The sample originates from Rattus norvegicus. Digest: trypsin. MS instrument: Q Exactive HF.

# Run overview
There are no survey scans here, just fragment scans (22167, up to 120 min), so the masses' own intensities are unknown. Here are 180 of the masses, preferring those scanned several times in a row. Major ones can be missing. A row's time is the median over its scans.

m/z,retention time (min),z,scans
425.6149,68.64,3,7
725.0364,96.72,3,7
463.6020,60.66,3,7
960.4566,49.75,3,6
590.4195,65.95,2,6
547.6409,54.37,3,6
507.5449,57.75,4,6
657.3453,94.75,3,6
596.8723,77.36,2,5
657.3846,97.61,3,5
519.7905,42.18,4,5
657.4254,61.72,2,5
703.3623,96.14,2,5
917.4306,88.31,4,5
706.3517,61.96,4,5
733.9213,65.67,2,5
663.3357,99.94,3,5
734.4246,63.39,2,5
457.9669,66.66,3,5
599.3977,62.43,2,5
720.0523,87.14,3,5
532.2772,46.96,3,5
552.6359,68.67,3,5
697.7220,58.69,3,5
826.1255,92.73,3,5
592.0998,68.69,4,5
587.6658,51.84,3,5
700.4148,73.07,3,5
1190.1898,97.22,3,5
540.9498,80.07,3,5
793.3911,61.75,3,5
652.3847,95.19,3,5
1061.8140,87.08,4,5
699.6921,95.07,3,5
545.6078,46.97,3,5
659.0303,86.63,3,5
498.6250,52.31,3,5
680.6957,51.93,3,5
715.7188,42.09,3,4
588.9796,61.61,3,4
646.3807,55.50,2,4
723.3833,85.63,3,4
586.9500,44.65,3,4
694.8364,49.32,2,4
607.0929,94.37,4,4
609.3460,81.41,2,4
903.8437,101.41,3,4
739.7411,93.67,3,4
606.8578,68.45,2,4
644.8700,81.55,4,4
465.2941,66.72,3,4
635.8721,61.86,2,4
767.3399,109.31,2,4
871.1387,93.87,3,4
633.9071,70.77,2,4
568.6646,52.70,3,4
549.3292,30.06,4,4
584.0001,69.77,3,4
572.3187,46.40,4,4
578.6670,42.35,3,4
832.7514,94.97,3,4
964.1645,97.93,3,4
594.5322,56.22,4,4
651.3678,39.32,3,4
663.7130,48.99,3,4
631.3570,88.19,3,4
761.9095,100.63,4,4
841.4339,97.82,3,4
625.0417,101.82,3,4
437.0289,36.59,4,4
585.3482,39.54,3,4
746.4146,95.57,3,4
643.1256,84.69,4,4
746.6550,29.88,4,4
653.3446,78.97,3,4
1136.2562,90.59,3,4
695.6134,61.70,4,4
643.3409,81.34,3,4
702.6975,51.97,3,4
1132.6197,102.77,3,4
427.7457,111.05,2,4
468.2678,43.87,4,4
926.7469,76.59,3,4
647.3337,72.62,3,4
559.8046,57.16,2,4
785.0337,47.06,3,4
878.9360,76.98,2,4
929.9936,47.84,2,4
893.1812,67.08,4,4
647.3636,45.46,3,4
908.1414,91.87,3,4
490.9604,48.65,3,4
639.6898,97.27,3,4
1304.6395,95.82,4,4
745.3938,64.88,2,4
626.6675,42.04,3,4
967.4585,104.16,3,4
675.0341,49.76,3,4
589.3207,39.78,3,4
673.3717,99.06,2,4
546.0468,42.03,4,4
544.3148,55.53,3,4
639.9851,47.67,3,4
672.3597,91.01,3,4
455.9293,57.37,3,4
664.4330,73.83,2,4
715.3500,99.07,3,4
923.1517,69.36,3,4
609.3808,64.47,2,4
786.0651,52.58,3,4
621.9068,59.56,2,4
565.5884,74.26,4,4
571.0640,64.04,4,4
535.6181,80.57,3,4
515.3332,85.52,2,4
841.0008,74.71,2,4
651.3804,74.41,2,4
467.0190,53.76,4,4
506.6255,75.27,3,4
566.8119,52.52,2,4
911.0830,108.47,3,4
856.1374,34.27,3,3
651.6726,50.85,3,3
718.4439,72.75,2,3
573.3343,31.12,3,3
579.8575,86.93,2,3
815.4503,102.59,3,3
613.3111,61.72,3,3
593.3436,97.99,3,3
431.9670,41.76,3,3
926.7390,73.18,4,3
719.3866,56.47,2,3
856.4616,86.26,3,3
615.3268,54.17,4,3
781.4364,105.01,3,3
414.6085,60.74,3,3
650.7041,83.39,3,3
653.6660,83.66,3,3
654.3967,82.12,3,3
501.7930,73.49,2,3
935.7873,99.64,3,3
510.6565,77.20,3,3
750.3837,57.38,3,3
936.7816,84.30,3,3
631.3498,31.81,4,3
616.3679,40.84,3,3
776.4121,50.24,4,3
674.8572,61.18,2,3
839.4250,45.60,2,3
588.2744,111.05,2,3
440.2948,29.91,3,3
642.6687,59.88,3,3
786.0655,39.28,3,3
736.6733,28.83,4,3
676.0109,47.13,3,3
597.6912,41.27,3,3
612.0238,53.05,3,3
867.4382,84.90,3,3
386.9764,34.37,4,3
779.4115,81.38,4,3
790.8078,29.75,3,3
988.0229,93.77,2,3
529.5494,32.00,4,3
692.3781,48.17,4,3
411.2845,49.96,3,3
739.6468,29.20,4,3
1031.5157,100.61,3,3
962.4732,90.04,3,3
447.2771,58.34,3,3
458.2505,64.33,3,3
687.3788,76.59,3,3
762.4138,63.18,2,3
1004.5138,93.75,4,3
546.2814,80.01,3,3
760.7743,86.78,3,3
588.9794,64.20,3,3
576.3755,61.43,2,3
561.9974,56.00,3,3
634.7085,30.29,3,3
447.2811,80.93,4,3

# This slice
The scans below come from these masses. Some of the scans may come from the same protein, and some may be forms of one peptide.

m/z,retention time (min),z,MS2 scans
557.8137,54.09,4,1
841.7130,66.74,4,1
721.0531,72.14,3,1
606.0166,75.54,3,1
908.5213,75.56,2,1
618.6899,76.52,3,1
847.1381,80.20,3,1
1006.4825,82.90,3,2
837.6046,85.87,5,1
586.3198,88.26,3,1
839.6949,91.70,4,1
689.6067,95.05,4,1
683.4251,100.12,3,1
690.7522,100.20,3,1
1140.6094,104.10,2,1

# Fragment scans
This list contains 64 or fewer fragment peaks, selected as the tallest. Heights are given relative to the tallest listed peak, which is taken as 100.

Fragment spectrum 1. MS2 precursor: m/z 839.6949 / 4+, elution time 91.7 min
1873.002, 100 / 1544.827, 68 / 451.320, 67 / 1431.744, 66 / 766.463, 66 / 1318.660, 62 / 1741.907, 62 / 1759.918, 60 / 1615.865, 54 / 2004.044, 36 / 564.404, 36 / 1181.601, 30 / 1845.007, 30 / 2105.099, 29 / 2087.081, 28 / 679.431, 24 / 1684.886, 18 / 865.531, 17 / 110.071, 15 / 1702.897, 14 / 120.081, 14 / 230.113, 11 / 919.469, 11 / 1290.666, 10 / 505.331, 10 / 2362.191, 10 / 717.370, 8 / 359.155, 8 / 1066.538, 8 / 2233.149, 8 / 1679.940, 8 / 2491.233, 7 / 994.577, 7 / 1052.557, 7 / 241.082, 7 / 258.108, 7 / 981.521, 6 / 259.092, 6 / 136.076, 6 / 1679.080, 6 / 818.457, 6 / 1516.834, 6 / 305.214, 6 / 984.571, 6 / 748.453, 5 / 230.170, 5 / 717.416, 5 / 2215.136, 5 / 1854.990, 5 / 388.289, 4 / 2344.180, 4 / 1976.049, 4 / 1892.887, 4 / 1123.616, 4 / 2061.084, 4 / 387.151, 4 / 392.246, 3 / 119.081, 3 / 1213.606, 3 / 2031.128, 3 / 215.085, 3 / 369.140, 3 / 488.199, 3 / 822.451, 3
Match: (tmtpro)-SIPDTYAEHLIASGLMTQEEVSDIK(tmtpro)
Confidence in the match: confident
Protein: 2-oxoadipate dehydrogenase complex component E1 (Dhtkd1, Q4KLP0)
Explained peaks:
ion	m/z
immonium H	110.071
immonium Y	136.076
internal TQ	230.113
internal EE-H2O	241.082
internal QE	258.108
internal EE	259.092
tag ion	305.214
internal TQE	359.155
internal QEE-H2O	369.140
internal QEE	387.151
b1	392.246
y1	451.320
internal TQEE	488.199
b2	505.331
y2	564.404
y3	679.431
b4	717.416
y4-H2O	748.453
y4	766.463
b5	818.457
y5	865.531
b6	981.521
y6	994.577
b7	1052.557
y7	1123.616
b8	1181.601
a9	1290.666
b9	1318.660
b10	1431.744
a11	1516.834
b11	1544.827
b12	1615.865
b13-H2O	1684.886
b13	1702.897
b14-H2O	1741.907
b14	1759.918
a15	1845.007
b15-H2O	1854.990
b15	1873.002
a16	1976.049
b16	2004.044
b17-H2O	2087.081
b17	2105.099
b18-H2O	2215.136
b18	2233.149
b19-H2O	2344.180
b19	2362.191
b20	2491.233

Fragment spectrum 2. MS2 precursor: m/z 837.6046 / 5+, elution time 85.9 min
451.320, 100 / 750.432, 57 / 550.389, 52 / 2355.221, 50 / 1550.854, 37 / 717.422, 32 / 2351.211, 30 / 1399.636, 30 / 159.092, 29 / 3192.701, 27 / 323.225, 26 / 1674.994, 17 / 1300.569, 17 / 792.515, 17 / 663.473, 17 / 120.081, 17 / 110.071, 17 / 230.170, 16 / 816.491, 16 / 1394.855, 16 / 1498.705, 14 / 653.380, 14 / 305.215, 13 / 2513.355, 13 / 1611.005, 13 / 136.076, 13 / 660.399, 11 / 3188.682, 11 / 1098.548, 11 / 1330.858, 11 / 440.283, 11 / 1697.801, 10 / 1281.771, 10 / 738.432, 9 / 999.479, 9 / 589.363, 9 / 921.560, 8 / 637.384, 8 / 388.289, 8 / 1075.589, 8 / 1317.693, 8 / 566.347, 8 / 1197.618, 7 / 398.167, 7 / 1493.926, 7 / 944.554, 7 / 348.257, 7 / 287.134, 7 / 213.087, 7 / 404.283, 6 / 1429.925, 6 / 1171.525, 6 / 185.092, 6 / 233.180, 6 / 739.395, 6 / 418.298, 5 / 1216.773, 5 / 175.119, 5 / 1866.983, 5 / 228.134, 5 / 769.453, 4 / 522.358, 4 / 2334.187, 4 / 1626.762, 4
Match: no reliable match

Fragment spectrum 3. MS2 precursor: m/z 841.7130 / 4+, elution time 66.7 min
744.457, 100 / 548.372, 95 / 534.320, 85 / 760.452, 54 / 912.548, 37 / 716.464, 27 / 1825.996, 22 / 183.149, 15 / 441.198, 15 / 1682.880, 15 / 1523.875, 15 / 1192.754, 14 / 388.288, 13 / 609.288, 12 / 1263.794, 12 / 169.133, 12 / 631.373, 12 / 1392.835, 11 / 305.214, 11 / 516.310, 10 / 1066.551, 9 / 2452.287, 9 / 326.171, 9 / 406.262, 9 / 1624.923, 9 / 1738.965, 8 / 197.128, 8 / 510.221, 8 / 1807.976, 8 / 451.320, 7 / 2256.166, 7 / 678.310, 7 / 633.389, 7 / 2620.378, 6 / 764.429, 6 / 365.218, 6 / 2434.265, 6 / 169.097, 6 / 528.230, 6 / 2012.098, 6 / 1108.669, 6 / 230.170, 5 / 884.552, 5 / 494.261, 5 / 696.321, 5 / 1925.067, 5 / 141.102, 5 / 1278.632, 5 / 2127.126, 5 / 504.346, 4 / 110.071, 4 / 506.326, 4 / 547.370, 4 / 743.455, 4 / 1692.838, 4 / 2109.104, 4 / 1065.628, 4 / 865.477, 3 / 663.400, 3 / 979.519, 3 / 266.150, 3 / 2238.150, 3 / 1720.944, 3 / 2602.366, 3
Match: (tmtpro)-TQPIPAPVEDSVSNTMEAK(tmtpro)PDPK(tmtpro)
Confidence in the match: confident
Protein: Cytoskeleton-associated protein 5 (Ckap5, A0A8I6ALB1)
Explained peaks:
ion	m/z
internal PA-CO	141.102
internal PA	169.097
internal PV-CO	169.133
internal PV	197.128
internal PAP	266.150
tag ion	305.214
internal PVE	326.171
internal PAPV	365.218
b1	406.262
internal PVED	441.198
y1	451.320
internal PAPVE	494.261
internal AK(tmtpro)	504.346
a2	506.326
b2-H2O	516.310
internal PVEDS	528.230
b2	534.320
y2	548.372
internal PAPVED	609.288
b3	631.373
internal EAK(tmtpro)	633.389
y3	663.400
a4	716.464
b4	744.457
y4	760.452
internal MEAK(tmtpro)	764.429
a6	884.552
b6	912.548
b8	1108.669
y5	1192.754
y6	1263.794
y7	1392.835
y8	1523.875
y9	1624.923
y10-H2O	1720.944
y10	1738.965
y11-H2O	1807.976
y11	1825.996
y12	1925.067
y13	2012.098
y14-H2O	2109.104
y14	2127.126
y15-H2O	2238.150
y15	2256.166
y17-H2O	2434.265
y17	2452.287
y19-H2O	2602.366
y19	2620.378

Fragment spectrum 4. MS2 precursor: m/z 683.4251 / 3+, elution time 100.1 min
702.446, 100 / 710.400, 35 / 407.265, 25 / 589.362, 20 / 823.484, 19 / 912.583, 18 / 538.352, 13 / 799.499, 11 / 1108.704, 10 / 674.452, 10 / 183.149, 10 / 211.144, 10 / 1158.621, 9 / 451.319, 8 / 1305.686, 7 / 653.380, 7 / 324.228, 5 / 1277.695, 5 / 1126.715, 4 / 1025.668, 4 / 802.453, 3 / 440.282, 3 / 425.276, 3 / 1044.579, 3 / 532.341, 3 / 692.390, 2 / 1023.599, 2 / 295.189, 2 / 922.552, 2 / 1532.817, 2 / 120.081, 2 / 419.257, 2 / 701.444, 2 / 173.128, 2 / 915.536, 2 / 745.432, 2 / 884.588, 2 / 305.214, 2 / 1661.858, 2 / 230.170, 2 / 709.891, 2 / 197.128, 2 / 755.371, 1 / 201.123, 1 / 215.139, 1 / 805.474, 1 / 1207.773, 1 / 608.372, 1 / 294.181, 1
Match: (tmtpro)-NLGIPILTVLGDSK(tmtpro)
Confidence in the match: confident
Protein: Cytoskeleton-associated protein 5 (Ckap5, A0A8I6ALB1)
Explained peaks:
ion	m/z
internal TV-CO	173.128
internal IP-CO	183.149
internal LT-H2O	197.128
internal TV	201.123
internal IP	211.144
internal LT	215.139
tag ion	305.214
internal IPI	324.228
b1	419.257
internal PILT	425.276
y1	451.319
b2	532.341
y2	538.352
b3	589.362
y3	653.380
a4	674.452
y4-H2O	692.390
b4	702.446
y4	710.400
b5	799.499
y5-H2O	805.474
y5	823.484
a6	884.588
b6	912.583
y6	922.552
y7	1023.599
b7	1025.668
b8-H2O	1108.704
b8	1126.715
b9-H2O	1207.773

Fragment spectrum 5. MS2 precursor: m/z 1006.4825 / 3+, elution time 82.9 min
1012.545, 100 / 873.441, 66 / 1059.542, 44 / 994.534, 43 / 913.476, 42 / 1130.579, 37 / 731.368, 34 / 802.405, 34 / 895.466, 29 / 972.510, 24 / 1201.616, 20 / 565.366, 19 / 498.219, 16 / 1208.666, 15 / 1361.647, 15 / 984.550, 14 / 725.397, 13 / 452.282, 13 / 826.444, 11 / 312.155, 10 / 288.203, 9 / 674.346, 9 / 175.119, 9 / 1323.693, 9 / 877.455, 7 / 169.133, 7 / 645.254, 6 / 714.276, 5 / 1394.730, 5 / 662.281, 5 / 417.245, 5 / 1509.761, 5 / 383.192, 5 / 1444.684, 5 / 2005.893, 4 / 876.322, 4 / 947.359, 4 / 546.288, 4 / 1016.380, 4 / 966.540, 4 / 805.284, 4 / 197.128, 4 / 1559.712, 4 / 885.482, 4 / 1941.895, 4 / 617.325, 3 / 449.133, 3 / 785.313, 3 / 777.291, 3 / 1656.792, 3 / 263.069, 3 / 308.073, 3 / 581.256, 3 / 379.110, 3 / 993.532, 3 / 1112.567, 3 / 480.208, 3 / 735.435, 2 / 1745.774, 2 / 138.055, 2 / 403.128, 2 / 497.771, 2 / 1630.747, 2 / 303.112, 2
Match: (tmtpro)-FIC(cam)TSVPVDADM(ox)C(cam)AASVAAGGAEELR
Confidence in the match: confident
Protein: Neuronal pentraxin-1 (Nptx1, P47971)
Explained peaks:
ion	m/z
internal VP-CO	169.133
y1	175.119
internal VP	197.128
internal DM(ox)	263.069
y2	288.203
internal C(cam)AA	303.112
internal M(ox)C(cam)	308.073
internal PVD	312.155
internal M(ox)C(cam)A	379.110
internal PVDA	383.192
y3	417.245
internal DADM(ox)	449.133
b1	452.282
internal PVDAD	498.219
y4	546.288
b2	565.366
y5	617.325
internal PVDADM(ox)	645.254
y6	674.346
b3	725.397
y7	731.368
y8	802.405
b4	826.444
y9	873.441
a5	885.482
b5-H2O	895.466
b5	913.476
y10	972.510
a6	984.550
b6-H2O	994.534
b6	1012.545
y11	1059.542
y12-H2O	1112.567
y12	1130.579
y13	1201.616
b8	1208.666
b9	1323.693
y14	1361.647
b10	1394.730
y15-CH4SO	1444.684
b11	1509.761
y16-CH4SO	1559.712
y17-CH4SO	1630.747
b12	1656.792
y18-CH4SO	1745.774
y20-CH4SO	1941.895
y20	2005.893

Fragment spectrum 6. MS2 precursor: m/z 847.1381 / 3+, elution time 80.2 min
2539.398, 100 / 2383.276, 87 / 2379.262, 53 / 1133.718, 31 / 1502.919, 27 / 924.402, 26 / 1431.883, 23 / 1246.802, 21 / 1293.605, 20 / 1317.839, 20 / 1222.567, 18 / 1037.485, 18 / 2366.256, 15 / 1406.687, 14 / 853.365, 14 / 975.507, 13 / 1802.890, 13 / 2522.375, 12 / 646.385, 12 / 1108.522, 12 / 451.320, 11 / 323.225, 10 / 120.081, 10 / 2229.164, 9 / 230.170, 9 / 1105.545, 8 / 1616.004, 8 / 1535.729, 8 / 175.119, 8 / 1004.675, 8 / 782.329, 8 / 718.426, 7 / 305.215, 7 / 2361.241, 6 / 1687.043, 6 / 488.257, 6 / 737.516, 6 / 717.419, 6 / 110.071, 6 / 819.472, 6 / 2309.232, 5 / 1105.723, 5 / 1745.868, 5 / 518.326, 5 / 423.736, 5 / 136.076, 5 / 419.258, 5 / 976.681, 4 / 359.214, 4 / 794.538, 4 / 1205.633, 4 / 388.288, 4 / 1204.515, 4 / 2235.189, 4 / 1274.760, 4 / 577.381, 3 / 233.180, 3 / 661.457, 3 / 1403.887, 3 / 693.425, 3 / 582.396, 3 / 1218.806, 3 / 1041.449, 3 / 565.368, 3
Match: (tmtpro)-K(tmtpro)GPLELANALAAC(cam)C(cam)LSSR
Confidence in the match: confident
Protein: a variant or close relative of HECT and RLD domain containing E3 ubiquitin protein ligase family member 1 (Herc1, A0A0G2JTT6)
Explained peaks:
ion	m/z
y1	175.119
tag ion	305.215
b1	737.516
y6	782.329
b2	794.538
y7	853.365
y8	924.402
a4	976.681
b4	1004.675
y9	1037.485
a5	1105.723
y10	1108.522
b5	1133.718
a6	1218.806
y11	1222.567
b6	1246.802
y12	1293.605
b7	1317.839
a8	1403.887
y13	1406.687
b8	1431.883
b9	1502.919
y14	1535.729
b10	1616.004
b11	1687.043
y16	1745.868
y17	1802.890
precursor	2539.398

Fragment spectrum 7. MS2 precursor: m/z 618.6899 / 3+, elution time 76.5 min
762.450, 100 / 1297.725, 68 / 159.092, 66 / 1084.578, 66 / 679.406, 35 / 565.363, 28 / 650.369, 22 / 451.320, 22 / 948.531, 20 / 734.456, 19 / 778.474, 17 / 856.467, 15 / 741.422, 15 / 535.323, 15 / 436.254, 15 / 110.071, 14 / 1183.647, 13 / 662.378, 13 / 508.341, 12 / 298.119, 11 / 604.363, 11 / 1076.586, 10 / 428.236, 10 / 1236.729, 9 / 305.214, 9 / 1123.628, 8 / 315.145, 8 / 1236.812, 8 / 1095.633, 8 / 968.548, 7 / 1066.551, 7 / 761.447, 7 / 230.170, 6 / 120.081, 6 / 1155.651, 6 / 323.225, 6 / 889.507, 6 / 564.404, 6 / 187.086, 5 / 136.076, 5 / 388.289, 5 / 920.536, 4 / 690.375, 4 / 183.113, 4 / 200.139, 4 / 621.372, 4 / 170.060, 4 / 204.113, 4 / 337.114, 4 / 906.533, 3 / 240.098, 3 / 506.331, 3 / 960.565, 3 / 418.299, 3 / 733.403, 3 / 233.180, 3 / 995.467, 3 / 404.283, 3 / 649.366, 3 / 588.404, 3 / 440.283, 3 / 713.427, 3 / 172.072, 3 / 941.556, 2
Match: (tmtpro)-MVNIWQVNGGK(tmtpro)
Confidence in the match: confident
Protein: HECT and RLD domain containing E3 ubiquitin protein ligase family member 1 (Herc1, A0A0G2JTT6)
Explained peaks:
ion	m/z
immonium W	159.092
internal NG	172.072
tag ion	305.214
internal WQ	315.145
b1	436.254
y1	451.320
y2	508.341
b2	535.323
y3	565.363
a3	621.372
b3	649.366
y4-NH3	662.378
y4	679.406
a4	734.456
y5-NH3	761.447
b4	762.450
y5	778.474
y6-NH3	889.507
y6	906.533
a5	920.536
b5	948.531
b6	1076.586

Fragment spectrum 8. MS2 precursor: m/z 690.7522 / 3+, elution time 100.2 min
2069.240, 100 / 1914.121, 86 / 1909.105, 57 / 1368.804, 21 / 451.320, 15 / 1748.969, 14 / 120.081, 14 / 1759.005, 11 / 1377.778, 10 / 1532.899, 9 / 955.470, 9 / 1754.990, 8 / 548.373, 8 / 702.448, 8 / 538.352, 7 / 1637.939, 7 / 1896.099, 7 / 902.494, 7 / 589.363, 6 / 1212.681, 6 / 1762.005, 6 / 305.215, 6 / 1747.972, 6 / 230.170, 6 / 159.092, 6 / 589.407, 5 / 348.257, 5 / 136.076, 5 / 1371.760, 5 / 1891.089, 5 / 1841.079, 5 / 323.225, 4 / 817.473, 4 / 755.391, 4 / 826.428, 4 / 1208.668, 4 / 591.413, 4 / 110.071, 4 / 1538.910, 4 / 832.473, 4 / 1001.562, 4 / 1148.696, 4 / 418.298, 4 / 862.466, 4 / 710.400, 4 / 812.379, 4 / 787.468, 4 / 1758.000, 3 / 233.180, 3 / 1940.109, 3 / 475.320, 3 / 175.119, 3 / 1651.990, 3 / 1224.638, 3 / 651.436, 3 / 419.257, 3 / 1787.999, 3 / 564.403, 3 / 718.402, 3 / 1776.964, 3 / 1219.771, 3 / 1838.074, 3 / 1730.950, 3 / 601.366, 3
Match: none found

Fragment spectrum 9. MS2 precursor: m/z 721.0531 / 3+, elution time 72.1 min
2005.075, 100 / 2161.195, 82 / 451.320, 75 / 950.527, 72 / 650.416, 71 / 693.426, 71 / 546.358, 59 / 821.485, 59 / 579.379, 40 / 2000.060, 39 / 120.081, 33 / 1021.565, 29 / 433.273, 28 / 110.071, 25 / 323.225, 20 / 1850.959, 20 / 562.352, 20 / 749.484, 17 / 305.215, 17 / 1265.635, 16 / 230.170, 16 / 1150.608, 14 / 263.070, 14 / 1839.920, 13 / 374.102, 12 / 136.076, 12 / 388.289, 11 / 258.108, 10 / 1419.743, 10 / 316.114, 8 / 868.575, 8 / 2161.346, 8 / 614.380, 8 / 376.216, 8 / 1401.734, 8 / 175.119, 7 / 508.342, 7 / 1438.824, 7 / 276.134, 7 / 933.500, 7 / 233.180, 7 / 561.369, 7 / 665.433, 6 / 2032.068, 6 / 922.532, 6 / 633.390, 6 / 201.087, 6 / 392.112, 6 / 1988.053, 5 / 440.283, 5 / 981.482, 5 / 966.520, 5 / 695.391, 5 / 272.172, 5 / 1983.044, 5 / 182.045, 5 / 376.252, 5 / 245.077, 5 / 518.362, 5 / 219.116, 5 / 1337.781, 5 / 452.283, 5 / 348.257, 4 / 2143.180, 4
Match: (tmtpro)-QIFQEAEDM(ox)VAQK(tmtpro)
Confidence in the match: confident
Protein: Spectrin beta chain (Sptb, A0A8I6AWM3)
Explained peaks:
ion	m/z
immonium F	120.081
internal EA	201.087
internal ED	245.077
internal QE	258.108
internal DM(ox)	263.070
internal FQ	276.134
tag ion	305.215
internal AED	316.114
internal EDM(ox)-H2O	374.102
internal EDM(ox)	392.112
b1	433.273
y1	451.320
a2	518.362
b2	546.358
y2-H2O	561.369
y2-NH3	562.352
y2	579.379
y3-NH3	633.390
y3	650.416
a3	665.433
b3	693.426
y4	749.484
b4	821.485
a5	922.532
b5-NH3	933.500
b5	950.527
b6	1021.565
b7	1150.608
b8	1265.635

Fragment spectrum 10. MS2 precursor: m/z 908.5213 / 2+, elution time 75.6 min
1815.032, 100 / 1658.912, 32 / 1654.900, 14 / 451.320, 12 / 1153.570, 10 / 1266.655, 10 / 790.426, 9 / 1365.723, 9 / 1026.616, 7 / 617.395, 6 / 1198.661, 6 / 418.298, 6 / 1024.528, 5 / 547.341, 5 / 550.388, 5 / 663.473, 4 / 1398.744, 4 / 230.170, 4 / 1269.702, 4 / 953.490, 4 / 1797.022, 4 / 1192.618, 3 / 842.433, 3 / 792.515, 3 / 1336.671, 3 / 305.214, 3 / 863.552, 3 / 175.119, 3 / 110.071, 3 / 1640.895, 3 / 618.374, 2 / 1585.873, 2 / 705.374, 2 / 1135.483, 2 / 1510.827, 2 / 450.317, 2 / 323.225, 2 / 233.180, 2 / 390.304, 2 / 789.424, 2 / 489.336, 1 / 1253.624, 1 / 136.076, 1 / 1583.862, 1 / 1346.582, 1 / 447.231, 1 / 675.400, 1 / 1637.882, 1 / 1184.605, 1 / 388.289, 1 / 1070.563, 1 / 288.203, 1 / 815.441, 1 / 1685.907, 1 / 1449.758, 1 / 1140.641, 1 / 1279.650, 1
Match: (tmtpro)-LEAGDYAELVK(tmtpro)
Confidence in the match: confident
Protein: Cytoskeleton-associated protein 5 (Ckap5, A0A8I6ALB1)
Explained peaks:
ion	m/z
immonium Y	136.076
tag ion	305.214
a1	390.304
b1	418.298
y1	451.320
b2	547.341
y2	550.388
b3	618.374
y3	663.473
b4	675.400
b5	790.426
y4	792.515
y5	863.552
b6	953.490
b7	1024.528
y6	1026.616
b8	1153.570
y8	1198.661
b9	1266.655
y9	1269.702
b10	1365.723
y10	1398.744

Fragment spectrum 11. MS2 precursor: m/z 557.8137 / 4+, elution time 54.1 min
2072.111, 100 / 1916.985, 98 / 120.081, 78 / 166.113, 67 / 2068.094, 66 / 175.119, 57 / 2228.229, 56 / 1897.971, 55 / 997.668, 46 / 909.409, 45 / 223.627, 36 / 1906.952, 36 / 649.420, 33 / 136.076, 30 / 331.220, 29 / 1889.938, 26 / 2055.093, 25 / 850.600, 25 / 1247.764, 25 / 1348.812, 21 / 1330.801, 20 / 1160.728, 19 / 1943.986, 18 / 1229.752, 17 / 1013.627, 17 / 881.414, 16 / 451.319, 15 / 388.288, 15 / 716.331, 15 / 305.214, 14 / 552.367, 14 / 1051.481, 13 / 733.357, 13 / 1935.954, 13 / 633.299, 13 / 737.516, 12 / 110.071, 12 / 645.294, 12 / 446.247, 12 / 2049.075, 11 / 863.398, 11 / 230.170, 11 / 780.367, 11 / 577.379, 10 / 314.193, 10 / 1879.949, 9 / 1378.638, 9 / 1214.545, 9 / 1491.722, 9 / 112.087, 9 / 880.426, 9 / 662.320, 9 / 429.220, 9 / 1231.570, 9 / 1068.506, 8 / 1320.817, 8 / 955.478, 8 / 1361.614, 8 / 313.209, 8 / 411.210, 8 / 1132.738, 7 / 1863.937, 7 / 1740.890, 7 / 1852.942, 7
Match: (tmtpro)-K(tmtpro)LFYSTFATDDRR
Confidence in the match: confident
Protein: Enoyl-CoA hydratase, mitochondrial (Echs1, P14604)
Explained peaks:
ion	m/z
immonium R-NH3	112.087
immonium F	120.081
immonium Y	136.076
y2++	166.113
y1	175.119
y3++	223.627
tag ion	305.214
y2-H2O	313.209
y2-NH3	314.193
y2	331.220
y3-NH3	429.220
y3	446.247
y5-NH3	645.294
y5	662.320
y6-NH3	716.331
y6	733.357
b1	737.516
b2	850.600
y7-NH3	863.398
y7	880.426
b3	997.668
y9-NH3	1051.481
y9	1068.506
a4	1132.738
b4	1160.728
y10-NH3	1214.545
b5-H2O	1229.752
y10	1231.570
b5	1247.764
a6	1320.817
b6-H2O	1330.801
b6	1348.812
y11-NH3	1361.614
y11	1378.638
y12	1491.722
precursor	2228.229

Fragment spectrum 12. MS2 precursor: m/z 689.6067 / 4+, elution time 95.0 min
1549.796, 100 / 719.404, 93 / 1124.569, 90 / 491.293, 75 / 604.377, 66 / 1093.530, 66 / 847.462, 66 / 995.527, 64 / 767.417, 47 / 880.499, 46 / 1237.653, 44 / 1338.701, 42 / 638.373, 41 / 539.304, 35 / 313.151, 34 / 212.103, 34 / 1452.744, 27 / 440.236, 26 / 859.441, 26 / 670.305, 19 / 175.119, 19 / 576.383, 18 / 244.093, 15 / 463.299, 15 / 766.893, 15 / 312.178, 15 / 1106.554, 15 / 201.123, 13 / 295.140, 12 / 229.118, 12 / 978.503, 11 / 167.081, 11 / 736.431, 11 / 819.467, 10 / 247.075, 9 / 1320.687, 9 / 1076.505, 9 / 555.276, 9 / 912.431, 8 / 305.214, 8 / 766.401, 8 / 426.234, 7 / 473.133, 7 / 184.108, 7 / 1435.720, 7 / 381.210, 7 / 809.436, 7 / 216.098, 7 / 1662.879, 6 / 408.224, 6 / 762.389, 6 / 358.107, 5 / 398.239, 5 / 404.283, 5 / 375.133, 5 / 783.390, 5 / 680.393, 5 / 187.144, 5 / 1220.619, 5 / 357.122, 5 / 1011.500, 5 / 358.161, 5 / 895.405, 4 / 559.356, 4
Match: (tmtpro)-WLDQMDIPNTLEDLEVVQHR
Confidence in the match: confident
Protein: Spectrin beta chain (Sptb, A0A8I6AWM3)
Explained peaks:
ion	m/z
y1	175.119
internal PN-CO	184.108
internal LD-CO	201.123
internal PN	212.103
internal NT	216.098
internal LD	229.118
internal DQ	244.093
internal MD	247.075
internal PNT-H2O	295.140
tag ion	305.214
y2	312.178
internal PNT	313.151
internal LED	358.161
internal DQM	375.133
internal IPNT	426.234
y3	440.236
a1	463.299
b1	491.293
y4	539.304
internal PNTLE	555.276
a2	576.383
b2	604.377
y5	638.373
internal PNTLED	670.305
b3	719.404
y13-H2O++	766.401
y13-NH3++	766.893
y6	767.417
a4	819.467
b4	847.462
y7	880.499
b5	978.503
y8	995.527
b6	1093.530
y9-H2O	1106.554
y9	1124.569
y10-NH3	1220.619
y10	1237.653
y11-H2O	1320.687
y11	1338.701
y12-NH3	1435.720
y12	1452.744
y13	1549.796
y14	1662.879

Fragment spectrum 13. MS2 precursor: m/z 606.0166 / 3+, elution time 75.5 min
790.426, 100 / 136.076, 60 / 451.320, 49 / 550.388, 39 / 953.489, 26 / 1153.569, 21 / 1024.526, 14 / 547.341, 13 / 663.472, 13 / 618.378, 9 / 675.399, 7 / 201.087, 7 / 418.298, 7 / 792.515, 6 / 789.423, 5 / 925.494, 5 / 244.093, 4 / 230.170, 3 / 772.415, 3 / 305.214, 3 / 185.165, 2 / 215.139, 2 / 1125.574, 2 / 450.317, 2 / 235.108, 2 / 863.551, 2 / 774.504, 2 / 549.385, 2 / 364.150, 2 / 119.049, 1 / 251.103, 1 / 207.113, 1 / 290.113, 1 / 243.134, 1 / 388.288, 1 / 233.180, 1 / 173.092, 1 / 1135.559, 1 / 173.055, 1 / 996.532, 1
The same neutral mass as scan 10, at another charge and at about the same time. Shared peaks include scan 10's b6, b7, b8, y1, y2, y3, y4 and y5.
Match: (tmtpro)-LEAGDYAELVK(tmtpro)
Confidence in the match: confident
Protein: Cytoskeleton-associated protein 5 (Ckap5, A0A8I6ALB1)
Explained peaks:
ion	m/z
immonium Y	136.076
internal GD	173.055
internal EA-CO	173.092
internal EA	201.087
internal YA-CO	207.113
internal EL-CO	215.139
internal YA	235.108
internal EL	243.134
internal AGD	244.093
tag ion	305.214
internal YAE	364.150
b1	418.298
y1	451.320
b2	547.341
y2	550.388
b3	618.378
y3	663.472
b4	675.399
b5-H2O	772.415
y4-H2O	774.504
b5	790.426
y4	792.515
y5	863.551
a6	925.494
b6	953.489
a7	996.532
b7	1024.526
a8	1125.574
b8-H2O	1135.559
b8	1153.569

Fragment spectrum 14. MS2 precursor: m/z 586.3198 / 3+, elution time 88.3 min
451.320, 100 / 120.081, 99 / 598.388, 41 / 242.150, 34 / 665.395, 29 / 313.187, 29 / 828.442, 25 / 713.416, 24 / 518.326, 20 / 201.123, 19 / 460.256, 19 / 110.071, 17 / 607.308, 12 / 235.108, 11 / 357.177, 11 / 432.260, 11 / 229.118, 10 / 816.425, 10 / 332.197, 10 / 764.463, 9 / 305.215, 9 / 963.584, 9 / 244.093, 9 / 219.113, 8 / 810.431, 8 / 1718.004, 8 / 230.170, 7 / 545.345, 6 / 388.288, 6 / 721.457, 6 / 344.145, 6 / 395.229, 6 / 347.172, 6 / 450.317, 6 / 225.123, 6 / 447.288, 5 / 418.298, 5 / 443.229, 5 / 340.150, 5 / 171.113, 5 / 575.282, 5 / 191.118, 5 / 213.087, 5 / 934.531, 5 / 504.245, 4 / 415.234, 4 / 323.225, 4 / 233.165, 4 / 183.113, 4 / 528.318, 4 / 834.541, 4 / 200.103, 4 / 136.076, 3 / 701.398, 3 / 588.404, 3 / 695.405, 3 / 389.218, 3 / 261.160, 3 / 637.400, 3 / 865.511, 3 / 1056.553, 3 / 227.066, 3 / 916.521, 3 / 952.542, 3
Match: LQAFLQDLDDFK(tmtpro)
Confidence in the match: confident
Protein: Spectrin beta chain (Sptb, A0A8I6AWM3)
Explained peaks:
ion	m/z
immonium F	120.081
internal AF-CO	191.118
internal QA	200.103
internal DL-CO	201.123
internal AF	219.113
b2-NH3	225.123
internal DL	229.118
internal FL-CO	233.165
b2	242.150
internal QD	244.093
internal FL	261.160
tag ion	305.215
b3	313.187
internal AFL	332.197
internal DLD	344.145
internal QAF	347.172
internal LQD	357.177
internal FLQ	389.218
a4	432.260
b4-NH3	443.229
y1	451.320
b4	460.256
internal FLQD	504.245
y2	598.388
y3-H2O	695.405
b6	701.398
y3	713.416
y4-H2O	810.431
b7	816.425
y4	828.442
y6	1056.553

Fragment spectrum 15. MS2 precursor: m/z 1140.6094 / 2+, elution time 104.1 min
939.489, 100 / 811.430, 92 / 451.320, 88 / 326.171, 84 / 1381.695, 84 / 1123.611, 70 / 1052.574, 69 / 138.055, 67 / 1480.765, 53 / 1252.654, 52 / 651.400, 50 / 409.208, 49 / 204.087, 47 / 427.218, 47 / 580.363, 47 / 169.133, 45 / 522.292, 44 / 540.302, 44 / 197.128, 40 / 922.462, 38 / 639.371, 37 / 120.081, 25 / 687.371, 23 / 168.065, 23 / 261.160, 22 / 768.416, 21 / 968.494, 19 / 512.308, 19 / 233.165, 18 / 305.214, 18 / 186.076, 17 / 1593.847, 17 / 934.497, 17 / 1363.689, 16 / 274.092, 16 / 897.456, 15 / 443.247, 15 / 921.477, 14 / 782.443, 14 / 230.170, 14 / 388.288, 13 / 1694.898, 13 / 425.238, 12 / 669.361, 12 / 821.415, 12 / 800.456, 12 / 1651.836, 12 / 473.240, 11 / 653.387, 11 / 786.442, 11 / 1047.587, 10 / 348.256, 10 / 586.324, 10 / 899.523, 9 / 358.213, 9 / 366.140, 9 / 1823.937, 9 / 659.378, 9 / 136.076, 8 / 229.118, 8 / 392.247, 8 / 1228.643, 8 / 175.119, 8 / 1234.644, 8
Match: IFPVETLVEEAIQC(cam)AEK(tmtpro)
Confidence in the match: confident
Protein: Enoyl-CoA hydratase, mitochondrial (Echs1, P14604)
Explained peaks:
ion	m/z
immonium F	120.081
internal PV-CO	169.133
internal PV	197.128
internal VE	229.118
a2	233.165
b2	261.160
tag ion	305.214
internal PVE	326.171
b3	358.213
internal PVET	427.218
internal VETL	443.247
y1	451.320
internal FPVE	473.240
internal PVETL	540.302
y2	580.363
b5	586.324
internal PVETLV	639.371
y3	651.400
a6	659.378
b6-H2O	669.361
b6	687.371
b7-H2O	782.443
b7	800.456
y4	811.430
b8	899.523
y5-H2O	921.477
y5-NH3	922.462
y5	939.489
y6	1052.574
y7	1123.611
b11	1228.643
y8-H2O	1234.644
y8	1252.654
y9-H2O	1363.689
y9	1381.695
y10	1480.765
y11	1593.847
y12	1694.898
y13	1823.937

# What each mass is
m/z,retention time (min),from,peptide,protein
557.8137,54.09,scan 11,(tmtpro)-K(tmtpro)LFYSTFATDDRR,Echs1
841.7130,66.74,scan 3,(tmtpro)-TQPIPAPVEDSVSNTMEAK(tmtpro)PDPK(tmtpro),Ckap5
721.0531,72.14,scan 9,(tmtpro)-QIFQEAEDM(ox)VAQK(tmtpro),Sptb
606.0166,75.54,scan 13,(tmtpro)-LEAGDYAELVK(tmtpro),Ckap5
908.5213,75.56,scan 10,(tmtpro)-LEAGDYAELVK(tmtpro),Ckap5
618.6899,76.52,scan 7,(tmtpro)-MVNIWQVNGGK(tmtpro),Herc1
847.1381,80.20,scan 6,(tmtpro)-K(tmtpro)GPLELANALAAC(cam)C(cam)LSSR,a variant or close relative of Herc1
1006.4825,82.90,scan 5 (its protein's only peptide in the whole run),(tmtpro)-FIC(cam)TSVPVDADM(ox)C(cam)AASVAAGGAEELR,Nptx1 (rests on one peptide)
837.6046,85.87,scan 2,unassigned,-
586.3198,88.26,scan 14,LQAFLQDLDDFK(tmtpro),Sptb
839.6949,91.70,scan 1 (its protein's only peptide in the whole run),(tmtpro)-SIPDTYAEHLIASGLMTQEEVSDIK(tmtpro),Dhtkd1 (rests on one peptide)
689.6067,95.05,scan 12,(tmtpro)-WLDQMDIPNTLEDLEVVQHR,Sptb
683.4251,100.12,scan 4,(tmtpro)-NLGIPILTVLGDSK(tmtpro),Ckap5
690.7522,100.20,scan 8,unassigned,-
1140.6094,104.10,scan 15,IFPVETLVEEAIQC(cam)AEK(tmtpro),Echs1

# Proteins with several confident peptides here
- Scans 3, 4, 10 and 13: 3 peptides of Cytoskeleton-associated protein 5 (Ckap5, A0A8I6ALB1). These scans cover residues 312-322, 941-954 and 1103-1125 of its 2040 residues.
- Scans 6 and 7: 2 peptides of HECT and RLD domain containing E3 ubiquitin protein ligase family member 1 (Herc1, A0A0G2JTT6) or of its close relatives.
- Scans 9, 12 and 14: 3 peptides of Spectrin beta chain (Sptb, A0A8I6AWM3). These scans cover residues 695-707, 870-889 and 1063-1074 of its 2329 residues.
- Scans 11 and 15: 2 peptides of Enoyl-CoA hydratase, mitochondrial (Echs1, P14604). These scans cover residues 212-228 and 261-273 of its 290 residues.